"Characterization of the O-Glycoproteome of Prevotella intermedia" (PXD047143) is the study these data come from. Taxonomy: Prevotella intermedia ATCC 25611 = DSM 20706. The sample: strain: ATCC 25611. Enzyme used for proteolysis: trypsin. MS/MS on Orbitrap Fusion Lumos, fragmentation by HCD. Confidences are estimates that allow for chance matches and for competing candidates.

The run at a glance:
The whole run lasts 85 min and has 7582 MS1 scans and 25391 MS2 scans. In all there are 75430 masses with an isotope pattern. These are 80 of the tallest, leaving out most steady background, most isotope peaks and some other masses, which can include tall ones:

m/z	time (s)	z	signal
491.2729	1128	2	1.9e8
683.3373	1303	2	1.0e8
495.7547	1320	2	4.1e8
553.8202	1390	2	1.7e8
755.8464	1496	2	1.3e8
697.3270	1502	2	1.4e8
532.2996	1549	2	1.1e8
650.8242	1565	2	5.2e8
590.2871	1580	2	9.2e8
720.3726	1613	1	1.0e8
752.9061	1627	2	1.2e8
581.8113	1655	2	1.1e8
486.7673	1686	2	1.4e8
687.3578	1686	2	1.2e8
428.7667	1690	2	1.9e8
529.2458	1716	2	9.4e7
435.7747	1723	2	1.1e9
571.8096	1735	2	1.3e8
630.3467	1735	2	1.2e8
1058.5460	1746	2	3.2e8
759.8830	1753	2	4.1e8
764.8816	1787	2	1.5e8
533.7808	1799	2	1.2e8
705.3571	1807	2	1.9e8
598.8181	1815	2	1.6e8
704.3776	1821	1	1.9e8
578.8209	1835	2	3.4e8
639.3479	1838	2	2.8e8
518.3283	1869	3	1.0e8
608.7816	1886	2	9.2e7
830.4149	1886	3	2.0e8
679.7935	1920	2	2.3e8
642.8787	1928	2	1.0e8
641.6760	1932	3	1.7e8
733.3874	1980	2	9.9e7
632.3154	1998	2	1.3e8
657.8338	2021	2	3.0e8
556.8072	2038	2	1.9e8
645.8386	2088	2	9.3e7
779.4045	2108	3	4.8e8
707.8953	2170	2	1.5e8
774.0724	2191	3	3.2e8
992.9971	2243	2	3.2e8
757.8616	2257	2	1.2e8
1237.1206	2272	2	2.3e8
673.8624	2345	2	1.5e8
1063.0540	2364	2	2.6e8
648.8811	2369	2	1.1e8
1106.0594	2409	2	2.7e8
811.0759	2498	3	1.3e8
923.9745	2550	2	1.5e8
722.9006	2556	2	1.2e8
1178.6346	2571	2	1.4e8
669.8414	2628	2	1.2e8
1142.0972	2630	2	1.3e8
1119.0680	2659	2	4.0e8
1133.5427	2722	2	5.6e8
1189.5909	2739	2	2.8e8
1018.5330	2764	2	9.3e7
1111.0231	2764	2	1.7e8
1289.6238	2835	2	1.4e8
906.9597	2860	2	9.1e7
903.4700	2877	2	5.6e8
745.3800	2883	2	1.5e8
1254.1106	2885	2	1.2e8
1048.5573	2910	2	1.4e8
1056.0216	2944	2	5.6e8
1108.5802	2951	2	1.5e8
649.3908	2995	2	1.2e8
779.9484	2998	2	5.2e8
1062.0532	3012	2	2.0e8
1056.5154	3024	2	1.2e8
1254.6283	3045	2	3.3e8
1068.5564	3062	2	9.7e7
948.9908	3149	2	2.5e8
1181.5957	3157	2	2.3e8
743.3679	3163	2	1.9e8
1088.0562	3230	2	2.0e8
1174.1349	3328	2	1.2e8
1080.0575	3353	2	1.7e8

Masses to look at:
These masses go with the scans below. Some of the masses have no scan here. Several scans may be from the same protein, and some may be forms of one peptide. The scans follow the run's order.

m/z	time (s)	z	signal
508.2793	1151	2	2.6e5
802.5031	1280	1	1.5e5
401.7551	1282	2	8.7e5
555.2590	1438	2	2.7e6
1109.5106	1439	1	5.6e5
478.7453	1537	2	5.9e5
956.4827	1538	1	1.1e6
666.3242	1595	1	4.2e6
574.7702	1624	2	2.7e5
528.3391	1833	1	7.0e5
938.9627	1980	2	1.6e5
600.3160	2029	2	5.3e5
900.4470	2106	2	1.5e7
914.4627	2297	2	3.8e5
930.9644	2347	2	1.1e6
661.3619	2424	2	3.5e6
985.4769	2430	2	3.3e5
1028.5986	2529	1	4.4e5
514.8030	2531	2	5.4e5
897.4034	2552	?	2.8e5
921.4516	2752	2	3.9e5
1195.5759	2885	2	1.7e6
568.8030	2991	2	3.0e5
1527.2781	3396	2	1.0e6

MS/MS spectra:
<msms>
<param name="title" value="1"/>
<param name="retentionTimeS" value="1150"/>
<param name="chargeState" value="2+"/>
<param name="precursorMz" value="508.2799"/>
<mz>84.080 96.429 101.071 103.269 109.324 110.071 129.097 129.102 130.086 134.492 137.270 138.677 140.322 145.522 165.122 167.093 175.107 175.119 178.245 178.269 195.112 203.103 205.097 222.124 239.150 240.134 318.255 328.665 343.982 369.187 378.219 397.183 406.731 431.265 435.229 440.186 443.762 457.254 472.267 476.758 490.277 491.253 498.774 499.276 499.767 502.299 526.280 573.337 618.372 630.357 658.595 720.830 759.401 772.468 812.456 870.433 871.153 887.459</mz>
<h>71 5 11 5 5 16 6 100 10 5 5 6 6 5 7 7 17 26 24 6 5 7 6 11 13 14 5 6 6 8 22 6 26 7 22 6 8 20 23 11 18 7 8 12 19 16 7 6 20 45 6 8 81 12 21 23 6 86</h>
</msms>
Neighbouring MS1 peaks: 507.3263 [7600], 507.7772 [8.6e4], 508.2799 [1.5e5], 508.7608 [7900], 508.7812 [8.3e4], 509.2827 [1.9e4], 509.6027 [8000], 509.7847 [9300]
Ion assignments:
y1	175.119
y3	431.265
y4	502.299
y5	573.337
y6	630.357
y7	759.401
y8	887.459
y8-NH3	870.433
y8-H2O^2	435.229
b2-H2O	239.150
b2-NH3	240.134
prec-H2O^2	499.276
prec-NH3^2	499.767
imm(K-NH3)	84.080
imm(Q)	101.071
Proposed sequence: KQEGAALE[+14.0157]R - 85%; else none of these - 15%

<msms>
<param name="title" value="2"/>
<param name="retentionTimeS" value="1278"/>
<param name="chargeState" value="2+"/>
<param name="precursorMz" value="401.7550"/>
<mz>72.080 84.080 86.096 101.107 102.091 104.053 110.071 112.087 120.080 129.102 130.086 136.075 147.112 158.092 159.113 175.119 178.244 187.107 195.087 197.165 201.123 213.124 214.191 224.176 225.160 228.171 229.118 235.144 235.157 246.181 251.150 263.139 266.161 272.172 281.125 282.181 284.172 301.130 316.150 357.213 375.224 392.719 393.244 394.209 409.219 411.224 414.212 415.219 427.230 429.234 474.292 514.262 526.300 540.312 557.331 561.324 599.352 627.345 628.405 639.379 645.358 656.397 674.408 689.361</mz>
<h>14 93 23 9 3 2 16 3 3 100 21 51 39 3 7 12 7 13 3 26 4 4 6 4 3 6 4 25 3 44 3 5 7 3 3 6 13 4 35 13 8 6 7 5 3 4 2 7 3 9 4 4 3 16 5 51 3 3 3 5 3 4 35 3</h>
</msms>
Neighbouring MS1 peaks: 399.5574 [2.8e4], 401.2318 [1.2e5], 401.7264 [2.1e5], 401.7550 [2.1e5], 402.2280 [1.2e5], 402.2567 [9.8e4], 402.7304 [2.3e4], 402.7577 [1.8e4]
Ion assignments:
y1	147.112
y2	246.181
y3	375.224
y4	474.292
y5	561.324
y6	674.408
b5	557.331
b6	656.397
y1-H2O	129.102
y1-NH3	130.086
y2-H2O	228.171
y3-H2O	357.213
b2-H2O	224.176
b2-NH3	225.160
a1	101.107
a2	214.191
a6	628.405
prec-NH3^2	393.244
internal SVE	316.150
internal SVEV	415.219
internal ISVE	429.234
imm(V)	72.080
imm(K-NH3)	84.080
imm(L/I)	86.096
Proposed sequence: KISVEVK - 99%

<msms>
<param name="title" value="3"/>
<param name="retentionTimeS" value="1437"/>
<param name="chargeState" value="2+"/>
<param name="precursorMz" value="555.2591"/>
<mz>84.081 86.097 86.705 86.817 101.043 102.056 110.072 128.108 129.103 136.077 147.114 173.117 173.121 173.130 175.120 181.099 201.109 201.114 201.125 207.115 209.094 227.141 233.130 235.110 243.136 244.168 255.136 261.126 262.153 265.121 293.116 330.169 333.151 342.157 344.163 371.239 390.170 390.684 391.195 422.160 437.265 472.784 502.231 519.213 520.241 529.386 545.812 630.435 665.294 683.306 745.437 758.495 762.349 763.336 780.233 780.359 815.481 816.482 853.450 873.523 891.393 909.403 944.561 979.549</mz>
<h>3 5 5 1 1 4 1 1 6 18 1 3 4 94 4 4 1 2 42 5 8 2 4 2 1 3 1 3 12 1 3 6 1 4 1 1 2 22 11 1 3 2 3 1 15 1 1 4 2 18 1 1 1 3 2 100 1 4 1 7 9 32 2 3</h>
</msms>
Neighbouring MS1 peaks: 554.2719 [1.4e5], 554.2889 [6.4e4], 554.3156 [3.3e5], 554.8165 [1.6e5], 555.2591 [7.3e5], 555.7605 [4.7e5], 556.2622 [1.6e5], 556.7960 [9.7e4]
Ion assignments:
y1	175.120
y2	262.153
y3	391.195
y4	520.241
y5	683.306
y5^2	342.157
y6	780.359
y6^2	390.684
y7	909.403
b2	201.125
b3	330.169
y4-H2O	502.231
y5-H2O	665.294
y5-H2O^2	333.151
y6-H2O	762.349
y6-NH3	763.336
y7-H2O	891.393
a2	173.130
internal PY-CO	233.130
internal IE	243.136
internal PY	261.126
internal YE-CO	265.121
internal YE	293.116
internal EPY	390.170
internal YEE	422.160
internal EPYE	519.213
imm(L/I)	86.097
imm(E)	102.056
imm(Y)	136.077
Proposed sequence: SIEPYEESR - 99%

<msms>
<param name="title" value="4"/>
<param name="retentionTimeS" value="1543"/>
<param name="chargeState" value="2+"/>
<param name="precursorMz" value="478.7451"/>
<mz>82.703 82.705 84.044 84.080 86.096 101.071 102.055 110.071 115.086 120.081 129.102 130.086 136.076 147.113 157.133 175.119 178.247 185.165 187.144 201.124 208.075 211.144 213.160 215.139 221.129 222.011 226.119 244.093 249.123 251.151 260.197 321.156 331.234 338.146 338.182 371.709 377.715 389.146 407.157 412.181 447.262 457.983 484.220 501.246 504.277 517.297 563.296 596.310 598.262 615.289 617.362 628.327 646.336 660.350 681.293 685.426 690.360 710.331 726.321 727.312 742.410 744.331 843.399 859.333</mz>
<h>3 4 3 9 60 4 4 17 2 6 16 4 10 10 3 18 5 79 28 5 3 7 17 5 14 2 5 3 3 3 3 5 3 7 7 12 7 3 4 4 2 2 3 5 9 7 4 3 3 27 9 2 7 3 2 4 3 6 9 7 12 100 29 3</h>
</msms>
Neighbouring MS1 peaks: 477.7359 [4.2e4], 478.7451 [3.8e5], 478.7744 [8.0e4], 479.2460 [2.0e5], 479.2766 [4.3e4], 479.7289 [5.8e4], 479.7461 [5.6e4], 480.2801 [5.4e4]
Ion assignments:
y1	175.119
y2	338.182
y3	501.246
y4	615.289
y5	744.331
y6	843.399
b2	213.160
y2-NH3	321.156
y3-NH3	484.220
y4-NH3	598.262
y5-H2O	726.321
a2	185.165
internal EN	244.093
internal ENY-H2O	389.146
internal ENY	407.157
imm(E-H2O)	84.044
imm(L/I)	86.096
imm(E)	102.055
imm(Y)	136.076
Proposed sequence: LVENYYR - 99%

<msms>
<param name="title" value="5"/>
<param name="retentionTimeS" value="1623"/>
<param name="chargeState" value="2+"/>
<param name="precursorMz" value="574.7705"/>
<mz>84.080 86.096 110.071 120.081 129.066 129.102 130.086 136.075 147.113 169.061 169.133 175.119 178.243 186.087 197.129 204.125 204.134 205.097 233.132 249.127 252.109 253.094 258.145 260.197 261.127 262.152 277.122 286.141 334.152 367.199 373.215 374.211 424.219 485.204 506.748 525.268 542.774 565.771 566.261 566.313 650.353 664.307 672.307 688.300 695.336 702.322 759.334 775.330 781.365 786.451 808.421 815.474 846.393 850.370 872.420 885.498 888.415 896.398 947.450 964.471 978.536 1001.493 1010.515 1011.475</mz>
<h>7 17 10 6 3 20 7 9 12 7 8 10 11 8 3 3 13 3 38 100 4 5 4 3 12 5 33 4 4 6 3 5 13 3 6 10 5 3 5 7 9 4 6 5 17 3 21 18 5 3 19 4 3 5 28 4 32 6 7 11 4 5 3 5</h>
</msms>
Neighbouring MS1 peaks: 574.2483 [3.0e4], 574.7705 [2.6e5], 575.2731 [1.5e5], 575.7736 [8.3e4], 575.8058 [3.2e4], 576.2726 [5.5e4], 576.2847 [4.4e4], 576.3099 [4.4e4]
Ion assignments:
y1	147.113
y2	204.134
y3	367.199
y4	424.219
y5	525.268
y6	688.300
y7	775.330
y8	888.415
y9	1001.493
b2	261.127
b3	374.211
y1-H2O	129.102
y1-NH3	130.086
b2-CH4SO	197.129
a2	233.132
prec-CH4SO^2	542.774
prec-H2O^2	565.771
prec-NH3^2	566.261
imm(K-NH3)	84.080
imm(L/I)	86.096
imm(Y)	136.075
Proposed sequence: M[+15.9949]ILSM[+31.9898]TGYGK - 90%

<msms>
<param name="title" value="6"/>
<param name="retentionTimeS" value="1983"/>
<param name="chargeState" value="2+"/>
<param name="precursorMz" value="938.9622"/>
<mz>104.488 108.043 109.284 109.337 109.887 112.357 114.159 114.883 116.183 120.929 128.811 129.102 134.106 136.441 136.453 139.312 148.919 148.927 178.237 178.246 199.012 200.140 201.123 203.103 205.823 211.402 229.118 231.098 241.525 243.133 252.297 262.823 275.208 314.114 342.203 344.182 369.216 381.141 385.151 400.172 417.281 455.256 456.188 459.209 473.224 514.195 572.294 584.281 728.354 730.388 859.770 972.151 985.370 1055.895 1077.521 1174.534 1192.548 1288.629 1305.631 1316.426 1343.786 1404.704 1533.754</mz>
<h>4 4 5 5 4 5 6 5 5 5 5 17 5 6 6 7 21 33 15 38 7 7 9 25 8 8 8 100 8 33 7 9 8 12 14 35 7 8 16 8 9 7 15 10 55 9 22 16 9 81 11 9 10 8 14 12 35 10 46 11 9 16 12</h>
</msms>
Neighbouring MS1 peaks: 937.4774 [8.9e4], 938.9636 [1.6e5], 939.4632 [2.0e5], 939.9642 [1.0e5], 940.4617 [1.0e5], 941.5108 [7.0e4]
Ion assignments:
y2	275.208
y4	417.281
y9	1077.521
y10	1192.548
y11	1305.631
y12	1404.704
y13	1533.754
b2	231.098
b3	344.182
b4	473.224
b5	572.294
y1-H2O	129.102
y6-H2O	730.388
y10-H2O	1174.534
a2	203.103
internal AK	200.140
internal EV-CO	201.123
internal EV	229.118
internal EI	243.133
internal IEV	342.203
Proposed sequence: TEIEVLDEAEW[+15.9949]EAAKK - 70%; else none of these - 30%

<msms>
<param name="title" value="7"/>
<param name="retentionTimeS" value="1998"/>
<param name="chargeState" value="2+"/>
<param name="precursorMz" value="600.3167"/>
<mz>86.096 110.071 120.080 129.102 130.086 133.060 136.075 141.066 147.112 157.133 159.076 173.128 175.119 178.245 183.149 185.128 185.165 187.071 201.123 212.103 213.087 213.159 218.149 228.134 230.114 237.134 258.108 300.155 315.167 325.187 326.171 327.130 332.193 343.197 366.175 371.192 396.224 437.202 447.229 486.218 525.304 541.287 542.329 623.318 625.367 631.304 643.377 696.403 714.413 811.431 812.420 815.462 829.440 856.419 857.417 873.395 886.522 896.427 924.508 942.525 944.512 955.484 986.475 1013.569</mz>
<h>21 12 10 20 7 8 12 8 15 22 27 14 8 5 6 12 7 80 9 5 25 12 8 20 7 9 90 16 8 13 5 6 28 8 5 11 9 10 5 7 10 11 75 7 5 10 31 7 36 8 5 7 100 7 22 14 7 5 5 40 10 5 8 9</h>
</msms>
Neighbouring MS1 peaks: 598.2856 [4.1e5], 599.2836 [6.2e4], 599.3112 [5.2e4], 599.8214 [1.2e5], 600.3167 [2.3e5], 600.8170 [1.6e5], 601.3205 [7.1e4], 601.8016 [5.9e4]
Ion assignments:
y1	147.112
y2	218.149
y3	332.193
y5	542.329
y6	643.377
y7	714.413
y8	829.440
y9	942.525
y10	1013.569
b2	187.071
b3	258.108
b4	371.192
b5	486.218
y1-H2O	129.102
y1-NH3	130.086
y2-NH3	201.123
y3-NH3	315.167
y5-NH3	525.304
y6-H2O	625.367
y7-H2O	696.403
y8-H2O	811.431
y8-NH3	812.420
y9-H2O	924.508
a2	159.076
a3	230.114
a4	343.197
internal AL-CO	157.133
internal AL	185.128
internal IN	228.134
internal ALD	300.155
internal PIN	325.187
internal PINA	396.224
imm(L/I)	86.096
Proposed sequence: DAALDATPINAK - 99%

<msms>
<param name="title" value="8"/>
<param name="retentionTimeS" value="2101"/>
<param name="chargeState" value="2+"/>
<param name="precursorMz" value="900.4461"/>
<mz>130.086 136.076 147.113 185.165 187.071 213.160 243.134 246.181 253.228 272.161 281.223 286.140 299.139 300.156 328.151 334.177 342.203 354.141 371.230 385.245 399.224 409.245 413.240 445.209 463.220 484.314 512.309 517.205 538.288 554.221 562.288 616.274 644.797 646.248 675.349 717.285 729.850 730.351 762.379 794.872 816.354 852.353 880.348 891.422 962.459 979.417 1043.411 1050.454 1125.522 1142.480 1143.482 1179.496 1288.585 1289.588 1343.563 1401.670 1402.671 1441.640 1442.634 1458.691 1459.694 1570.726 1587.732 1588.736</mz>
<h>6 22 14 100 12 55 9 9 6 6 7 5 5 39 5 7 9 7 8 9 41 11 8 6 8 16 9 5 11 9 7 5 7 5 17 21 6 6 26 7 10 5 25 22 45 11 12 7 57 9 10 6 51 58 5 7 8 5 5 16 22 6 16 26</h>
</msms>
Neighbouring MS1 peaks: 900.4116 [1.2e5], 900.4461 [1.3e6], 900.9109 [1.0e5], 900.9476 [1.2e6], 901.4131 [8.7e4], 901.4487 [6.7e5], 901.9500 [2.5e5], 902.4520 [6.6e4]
Ion assignments:
y1	147.113
y2	246.181
y3	409.245
y4	538.288
y5	675.349
y6	762.379
y7	891.422
y8	962.459
y9	1125.522
y10	1288.585
y10^2	644.797
y11	1401.670
y12	1458.691
y12^2	729.850
y13	1587.732
b2	213.160
b3	342.203
b4	399.224
b5	512.309
y1-NH3	130.086
a2	185.165
a4	371.230
a5	484.314
internal EG	187.071
internal IE	243.134
internal IEG	300.156
internal GLY	334.177
internal ESH	354.141
internal IEGL	413.240
internal EGLY	463.220
internal SHEY	517.205
imm(Y)	136.076
y12^2 iso1	730.351
y10 iso1	1289.588
y11 iso1	1402.671
y12 iso1	1459.694
y13 iso1	1588.736
Proposed sequence: VIEGLYYAESHEYVK - 99%

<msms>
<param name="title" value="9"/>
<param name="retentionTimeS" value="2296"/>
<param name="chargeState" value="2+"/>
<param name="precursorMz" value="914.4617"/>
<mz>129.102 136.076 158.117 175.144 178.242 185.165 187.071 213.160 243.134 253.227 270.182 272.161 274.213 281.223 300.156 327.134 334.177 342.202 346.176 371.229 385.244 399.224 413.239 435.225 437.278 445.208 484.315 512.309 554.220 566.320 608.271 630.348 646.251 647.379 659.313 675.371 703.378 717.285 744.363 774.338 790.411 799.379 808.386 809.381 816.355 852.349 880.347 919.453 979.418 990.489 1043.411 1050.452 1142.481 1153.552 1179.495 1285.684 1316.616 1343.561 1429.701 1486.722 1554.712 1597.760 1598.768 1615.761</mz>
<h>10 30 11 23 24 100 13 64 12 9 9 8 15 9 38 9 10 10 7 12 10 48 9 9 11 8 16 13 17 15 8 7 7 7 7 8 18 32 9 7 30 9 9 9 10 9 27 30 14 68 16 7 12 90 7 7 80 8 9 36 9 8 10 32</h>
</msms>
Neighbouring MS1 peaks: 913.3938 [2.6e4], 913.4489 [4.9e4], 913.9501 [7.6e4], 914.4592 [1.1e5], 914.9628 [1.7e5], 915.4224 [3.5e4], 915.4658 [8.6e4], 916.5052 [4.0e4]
Ion assignments: nothing assigned
Proposed sequence: unassigned

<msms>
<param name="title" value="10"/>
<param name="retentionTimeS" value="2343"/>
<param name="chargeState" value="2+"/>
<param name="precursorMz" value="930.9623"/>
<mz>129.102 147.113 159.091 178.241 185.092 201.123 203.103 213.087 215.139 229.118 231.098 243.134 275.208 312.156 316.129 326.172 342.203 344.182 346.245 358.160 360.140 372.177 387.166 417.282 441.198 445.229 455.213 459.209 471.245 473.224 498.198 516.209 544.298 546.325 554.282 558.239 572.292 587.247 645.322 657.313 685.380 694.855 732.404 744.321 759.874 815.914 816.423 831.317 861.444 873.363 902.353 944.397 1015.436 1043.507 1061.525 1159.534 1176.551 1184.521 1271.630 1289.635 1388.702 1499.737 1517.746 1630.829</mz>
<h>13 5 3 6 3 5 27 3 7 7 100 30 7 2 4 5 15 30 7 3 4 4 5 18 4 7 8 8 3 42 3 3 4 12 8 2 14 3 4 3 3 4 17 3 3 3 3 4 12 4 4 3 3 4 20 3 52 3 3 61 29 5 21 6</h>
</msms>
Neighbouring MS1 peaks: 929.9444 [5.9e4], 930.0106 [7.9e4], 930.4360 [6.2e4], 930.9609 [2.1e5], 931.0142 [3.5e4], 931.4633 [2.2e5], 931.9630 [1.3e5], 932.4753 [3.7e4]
Ion assignments:
y1	147.113
y2	275.208
y3	346.245
y4	417.282
y5	546.325
y6	732.404
y7	861.444
y9	1061.525
y10	1176.551
y11	1289.635
y11^2	645.322
y12	1388.702
y12^2	694.855
y13	1517.746
y14	1630.829
y14^2	815.914
b2	231.098
b3	344.182
b4	473.224
b5	572.292
b6	685.380
y1-H2O	129.102
y9-H2O	1043.507
y10-NH3	1159.534
y11-H2O	1271.630
y13-H2O	1499.737
b2-H2O	213.087
b3-H2O	326.172
b4-H2O	455.213
b5-H2O	554.282
a2	203.103
a4	445.229
a5	544.298
internal EV-CO	201.123
internal EI-CO	215.139
internal EV	229.118
internal EI	243.134
internal EW	316.129
internal IEV	342.203
internal LDE	358.160
internal EIE	372.177
internal AEW	387.166
internal EIEV	471.245
internal EAEW	516.209
imm(W)	159.091
y14^2 iso1	816.423
Proposed sequence: TEIEVLDEAEWEAAKK - 99%

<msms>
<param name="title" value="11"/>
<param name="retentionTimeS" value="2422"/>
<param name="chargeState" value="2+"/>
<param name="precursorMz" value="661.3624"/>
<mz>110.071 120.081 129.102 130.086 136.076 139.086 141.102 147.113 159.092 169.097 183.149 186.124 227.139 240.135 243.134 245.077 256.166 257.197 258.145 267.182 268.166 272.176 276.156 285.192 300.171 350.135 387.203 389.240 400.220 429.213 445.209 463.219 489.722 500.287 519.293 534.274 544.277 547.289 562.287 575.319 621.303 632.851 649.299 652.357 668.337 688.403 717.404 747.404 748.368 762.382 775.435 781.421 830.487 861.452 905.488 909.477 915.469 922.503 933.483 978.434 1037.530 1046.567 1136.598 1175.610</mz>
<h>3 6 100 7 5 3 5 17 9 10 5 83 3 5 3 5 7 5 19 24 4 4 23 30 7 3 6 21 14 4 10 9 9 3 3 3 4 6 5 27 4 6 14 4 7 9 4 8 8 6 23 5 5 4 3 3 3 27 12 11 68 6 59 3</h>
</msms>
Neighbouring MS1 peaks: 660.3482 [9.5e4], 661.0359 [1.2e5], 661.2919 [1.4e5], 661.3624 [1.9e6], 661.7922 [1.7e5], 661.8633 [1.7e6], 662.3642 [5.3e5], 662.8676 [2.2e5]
Ion assignments:
y1	147.113
y2	276.156
y3	389.240
y4	575.319
y5	688.403
y6	775.435
y7	922.503
y8	1037.530
y9	1136.598
y10^2	632.851
b2	186.124
b3	285.192
b4	400.220
b5	547.289
b7	747.404
b8	933.483
b9	1046.567
b10	1175.610
y1-H2O	129.102
y1-NH3	130.086
y2-H2O	258.145
b2-NH3	169.097
b3-H2O	267.182
b3-NH3	268.166
b8-H2O	915.469
a3	257.197
a5	519.293
a8	905.488
prec-H2O^2	652.357
internal IE	243.134
internal LW-CO	272.176
internal LW	300.171
internal DFS	350.135
internal SLW	387.203
internal WIE	429.213
internal DFSL	463.219
internal SLWI	500.287
internal FSLW	534.274
imm(F)	120.081
imm(W)	159.092
Proposed sequence: GKVDFSLWIEK - 99%

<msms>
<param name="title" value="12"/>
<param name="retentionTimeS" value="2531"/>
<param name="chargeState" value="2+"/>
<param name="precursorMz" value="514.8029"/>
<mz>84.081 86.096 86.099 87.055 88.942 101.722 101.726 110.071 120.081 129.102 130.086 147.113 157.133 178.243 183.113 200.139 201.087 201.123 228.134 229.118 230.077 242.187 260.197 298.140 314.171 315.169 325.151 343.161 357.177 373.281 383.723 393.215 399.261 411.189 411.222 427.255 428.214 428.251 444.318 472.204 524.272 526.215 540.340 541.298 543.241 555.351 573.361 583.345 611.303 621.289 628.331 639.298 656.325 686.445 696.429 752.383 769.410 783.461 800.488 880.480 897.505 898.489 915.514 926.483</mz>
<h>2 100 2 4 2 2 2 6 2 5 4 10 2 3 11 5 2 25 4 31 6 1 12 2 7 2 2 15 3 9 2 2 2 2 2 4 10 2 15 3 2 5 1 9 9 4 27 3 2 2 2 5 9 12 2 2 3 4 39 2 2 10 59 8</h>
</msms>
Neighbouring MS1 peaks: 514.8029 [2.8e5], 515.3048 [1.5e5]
Ion assignments:
y1	147.113
y2	260.197
y3	373.281
y4	444.318
y5	573.361
y6	686.445
y7	800.488
y8	915.514
b2	229.118
b3	343.161
b6	656.325
b7	769.410
y1-H2O	129.102
y1-NH3	130.086
y2-H2O	242.187
y5-H2O	555.351
y7-NH3	783.461
y8-H2O	897.505
y8-NH3	898.489
b3-H2O	325.151
b6-NH3	639.298
b7-NH3	752.383
a2	201.123
a3	315.169
a6	628.331
internal NI-CO	200.139
internal EA	201.087
internal NI	228.134
internal DN	230.077
internal IEA	314.171
internal NIE	357.177
internal IEAL	427.255
internal NIEA	428.214
internal DNIE	472.204
imm(K-NH3)	84.081
imm(L/I)	86.096
imm(N)	87.055
Proposed sequence: IDNIEALLK - 99%

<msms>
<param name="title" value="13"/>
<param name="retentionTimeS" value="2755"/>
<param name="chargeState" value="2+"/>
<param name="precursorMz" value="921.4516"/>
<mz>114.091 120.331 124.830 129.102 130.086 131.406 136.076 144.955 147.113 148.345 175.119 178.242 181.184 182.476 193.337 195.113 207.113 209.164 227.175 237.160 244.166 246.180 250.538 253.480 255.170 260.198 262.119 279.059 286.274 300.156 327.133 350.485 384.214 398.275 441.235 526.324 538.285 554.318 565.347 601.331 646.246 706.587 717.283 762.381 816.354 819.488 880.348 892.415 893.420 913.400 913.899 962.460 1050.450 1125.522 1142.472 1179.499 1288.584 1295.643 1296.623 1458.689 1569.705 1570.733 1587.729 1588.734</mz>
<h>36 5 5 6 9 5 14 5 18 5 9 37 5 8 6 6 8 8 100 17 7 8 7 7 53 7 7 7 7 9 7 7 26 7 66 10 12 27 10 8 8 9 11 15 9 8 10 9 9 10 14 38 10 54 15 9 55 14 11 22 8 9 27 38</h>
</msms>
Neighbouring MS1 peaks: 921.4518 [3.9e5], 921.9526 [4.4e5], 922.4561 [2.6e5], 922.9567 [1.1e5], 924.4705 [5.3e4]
Compared with scan 8, the neutral mass is about 42.01 Da heavier. The peaks in common include that scan's y2, y4, y6, y8, y9, y10, y12 and y13. Moved by the same mass: that scan's b2 to 255.170, b3 to 384.214, b4 to 441.235, b5 to 554.318.
Ion assignments:
y1	147.113
y2	246.180
y4	538.285
y6	762.381
y8	962.460
y9	1125.522
y10	1288.584
y12	1458.689
y13	1587.729
b2	255.170
b3	384.214
b4	441.235
b5	554.318
y1-H2O	129.102
y1-NH3	130.086
y13-H2O	1569.705
b2-H2O	237.160
a1	114.091
a2	227.175
a5	526.324
internal IEG	300.156
internal YY	327.133
imm(Y)	136.076
y13 iso1	1588.734
Proposed sequence: [+42.0106]-VIEGLYYAESHEYVK - 80%; else none of these - 20%

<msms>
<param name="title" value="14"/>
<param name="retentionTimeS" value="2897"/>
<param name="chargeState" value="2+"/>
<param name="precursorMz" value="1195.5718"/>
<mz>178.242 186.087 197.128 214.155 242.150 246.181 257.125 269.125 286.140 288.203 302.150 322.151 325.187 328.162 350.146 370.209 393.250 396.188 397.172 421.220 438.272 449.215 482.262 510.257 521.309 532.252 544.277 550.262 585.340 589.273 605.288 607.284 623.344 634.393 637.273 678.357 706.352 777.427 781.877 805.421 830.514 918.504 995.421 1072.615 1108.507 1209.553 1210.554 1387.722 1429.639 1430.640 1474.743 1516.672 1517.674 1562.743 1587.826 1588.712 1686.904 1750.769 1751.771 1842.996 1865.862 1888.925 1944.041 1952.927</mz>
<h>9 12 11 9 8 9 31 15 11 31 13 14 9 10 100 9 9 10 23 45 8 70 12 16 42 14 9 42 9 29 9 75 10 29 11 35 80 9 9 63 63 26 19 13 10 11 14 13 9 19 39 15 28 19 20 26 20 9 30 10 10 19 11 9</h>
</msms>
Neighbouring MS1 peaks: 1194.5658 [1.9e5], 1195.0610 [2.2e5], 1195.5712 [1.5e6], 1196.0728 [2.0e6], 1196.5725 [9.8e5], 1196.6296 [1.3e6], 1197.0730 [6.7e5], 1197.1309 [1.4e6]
Ion assignments:
y6	637.273
y10	995.421
y11	1108.507
y12	1209.553
y14	1429.639
y15	1516.672
y17	1750.769
b2	242.150
b4-H2O	396.188
b4-NH3	397.172
b5-NH3	510.257
b6-NH3	623.344
a2	214.155
y12 iso1	1210.554
Proposed sequence: QIGDLLYASGYTLGTAESC[+57.0215]TGGR - 90%

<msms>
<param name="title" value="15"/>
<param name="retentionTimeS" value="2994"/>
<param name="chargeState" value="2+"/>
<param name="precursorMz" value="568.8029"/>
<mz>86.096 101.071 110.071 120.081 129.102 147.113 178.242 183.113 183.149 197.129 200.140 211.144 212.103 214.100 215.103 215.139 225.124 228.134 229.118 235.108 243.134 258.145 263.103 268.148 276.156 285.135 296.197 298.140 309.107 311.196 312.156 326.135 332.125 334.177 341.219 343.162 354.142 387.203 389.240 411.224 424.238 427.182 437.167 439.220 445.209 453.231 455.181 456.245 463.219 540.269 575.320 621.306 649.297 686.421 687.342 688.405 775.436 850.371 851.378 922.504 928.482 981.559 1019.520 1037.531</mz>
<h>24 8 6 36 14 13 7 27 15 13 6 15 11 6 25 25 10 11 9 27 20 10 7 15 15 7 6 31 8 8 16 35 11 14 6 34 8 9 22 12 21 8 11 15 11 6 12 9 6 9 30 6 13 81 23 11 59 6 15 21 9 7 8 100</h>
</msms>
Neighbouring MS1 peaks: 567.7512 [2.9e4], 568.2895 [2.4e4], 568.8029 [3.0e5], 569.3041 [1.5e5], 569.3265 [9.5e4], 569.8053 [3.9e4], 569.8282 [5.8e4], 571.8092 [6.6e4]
Against scan 11, this peptide measures about 185.12 Da lighter. Shared peaks include that scan's y1, y2, y3, y4, y5, y6, y7 and y8. Shifted by that mass: that scan's b4 to 215.103 (b2 here).
Ion assignments:
y1	147.113
y2	276.156
y3	389.240
y4	575.320
y5	688.405
y6	775.436
y7	922.504
y8	1037.531
b2	215.103
y1-H2O	129.102
y2-H2O	258.145
y8-H2O	1019.520
a3	334.177
internal SLW	387.203
internal DFSL	463.219
imm(L/I)	86.096
imm(F)	120.081
Proposed sequence: VDFSLWIEK - 99%

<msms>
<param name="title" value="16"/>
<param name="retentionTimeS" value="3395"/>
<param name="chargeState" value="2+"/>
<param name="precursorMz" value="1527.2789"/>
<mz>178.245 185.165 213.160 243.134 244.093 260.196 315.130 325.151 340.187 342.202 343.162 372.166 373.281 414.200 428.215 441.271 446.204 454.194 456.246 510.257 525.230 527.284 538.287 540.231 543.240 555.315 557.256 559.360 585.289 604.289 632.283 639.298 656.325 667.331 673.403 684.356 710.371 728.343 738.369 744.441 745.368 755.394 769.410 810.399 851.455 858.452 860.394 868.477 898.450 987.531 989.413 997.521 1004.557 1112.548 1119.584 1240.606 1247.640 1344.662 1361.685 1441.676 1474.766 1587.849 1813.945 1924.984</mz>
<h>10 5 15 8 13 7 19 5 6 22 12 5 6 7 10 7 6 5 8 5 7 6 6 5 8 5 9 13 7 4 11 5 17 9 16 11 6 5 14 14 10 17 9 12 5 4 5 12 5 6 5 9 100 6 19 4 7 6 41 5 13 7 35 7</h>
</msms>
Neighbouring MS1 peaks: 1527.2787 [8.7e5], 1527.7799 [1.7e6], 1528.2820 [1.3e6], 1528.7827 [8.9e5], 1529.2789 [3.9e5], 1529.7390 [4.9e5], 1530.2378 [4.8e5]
Ion assignments:
y2	260.196
y3	373.281
y4	559.360
y5	673.403
y6	744.441
y8	1004.557
y9	1119.584
y10	1247.640
y11	1361.685
y12	1474.766
y13	1587.849
y15	1813.945
b2	213.160
b3	342.202
b4	441.271
b5	555.315
b6	684.356
b7	755.394
b8	868.477
b9	997.521
b10	1112.548
b11	1240.606
y8-NH3	987.531
y11-NH3	1344.662
y16-NH3	1924.984
b5-NH3	538.287
b6-NH3	667.331
b7-NH3	738.369
b8-NH3	851.455
a2	185.165
internal LE	243.134
internal NE	244.093
internal NEA	315.130
internal EVN-H2O	325.151
internal PEL	340.187
internal EVN	343.162
internal ANW	372.166
internal VNEA	414.200
internal NEAL	428.215
internal PYAN	446.204
internal LEVN	456.246
internal PYANW	632.283
internal PYANWI	745.368
Proposed sequence: VLEVNEALEDQPELINQDPYANWILK - 99%

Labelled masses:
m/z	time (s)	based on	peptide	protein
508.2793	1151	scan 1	KQEGAALE[+14.0157]R	YicC family protein (A0A2G8IAY2)
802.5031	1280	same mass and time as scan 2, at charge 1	KISVEVK	YicC family protein (A0A2G8IAY2)
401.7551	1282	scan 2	KISVEVK	YicC family protein (A0A2G8IAY2)
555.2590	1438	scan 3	SIEPYEESR	YicC family protein (A0A2G8IAY2)
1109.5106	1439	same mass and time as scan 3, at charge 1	SIEPYEESR	YicC family protein (A0A2G8IAY2)
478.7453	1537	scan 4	LVENYYR	YicC family protein (A0A2G8IAY2)
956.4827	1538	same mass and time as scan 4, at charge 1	LVENYYR	YicC family protein (A0A2G8IAY2)
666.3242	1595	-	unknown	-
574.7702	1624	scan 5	M[+15.9949]ILSM[+31.9898]TGYGK	YicC family protein (A0A2G8IAY2)
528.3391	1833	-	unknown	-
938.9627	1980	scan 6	TEIEVLDEAEW[+15.9949]EAAKK (uncertain)	YicC family protein (A0A2G8IAY2), if the peptide is right
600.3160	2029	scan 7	DAALDATPINAK	YicC family protein (A0A2G8IAY2)
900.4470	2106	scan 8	VIEGLYYAESHEYVK	gcvH
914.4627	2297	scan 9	unknown	-
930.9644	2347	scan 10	TEIEVLDEAEWEAAKK	YicC family protein (A0A2G8IAY2)
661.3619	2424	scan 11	GKVDFSLWIEK	YicC family protein (A0A2G8IAY2)
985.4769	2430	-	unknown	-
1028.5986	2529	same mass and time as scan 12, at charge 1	IDNIEALLK	YicC family protein (A0A2G8IAY2)
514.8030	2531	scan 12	IDNIEALLK	YicC family protein (A0A2G8IAY2)
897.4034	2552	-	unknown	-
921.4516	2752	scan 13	[+42.0106]-VIEGLYYAESHEYVK (uncertain)	gcvH, if the peptide is right
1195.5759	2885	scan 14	QIGDLLYASGYTLGTAESC[+57.0215]TGGR	Competence protein (A0A2M8TQD9)
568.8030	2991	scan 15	VDFSLWIEK	YicC family protein (A0A2G8IAY2)
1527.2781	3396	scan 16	VLEVNEALEDQPELINQDPYANWILK	gcvH

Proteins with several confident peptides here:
- Scans 1, 2, 3, 4, 5, 7, 10, 11, 12 and 15: 10 peptides of YicC family protein (CTI18_04285, A0A2G8IAY2). These scans cover residues 1-10, 19-25, 60-89, 120-135, 149-157 and 163-180 of its 292 residues. Scan 6 may belong here too.
- Scans 8 and 16: 2 peptides of Glycine cleavage system H protein (gcvH, A0A0H5B6Z5). These scans cover residues 4-18 and 77-102 of its 126 residues. Scan 13 may belong here too.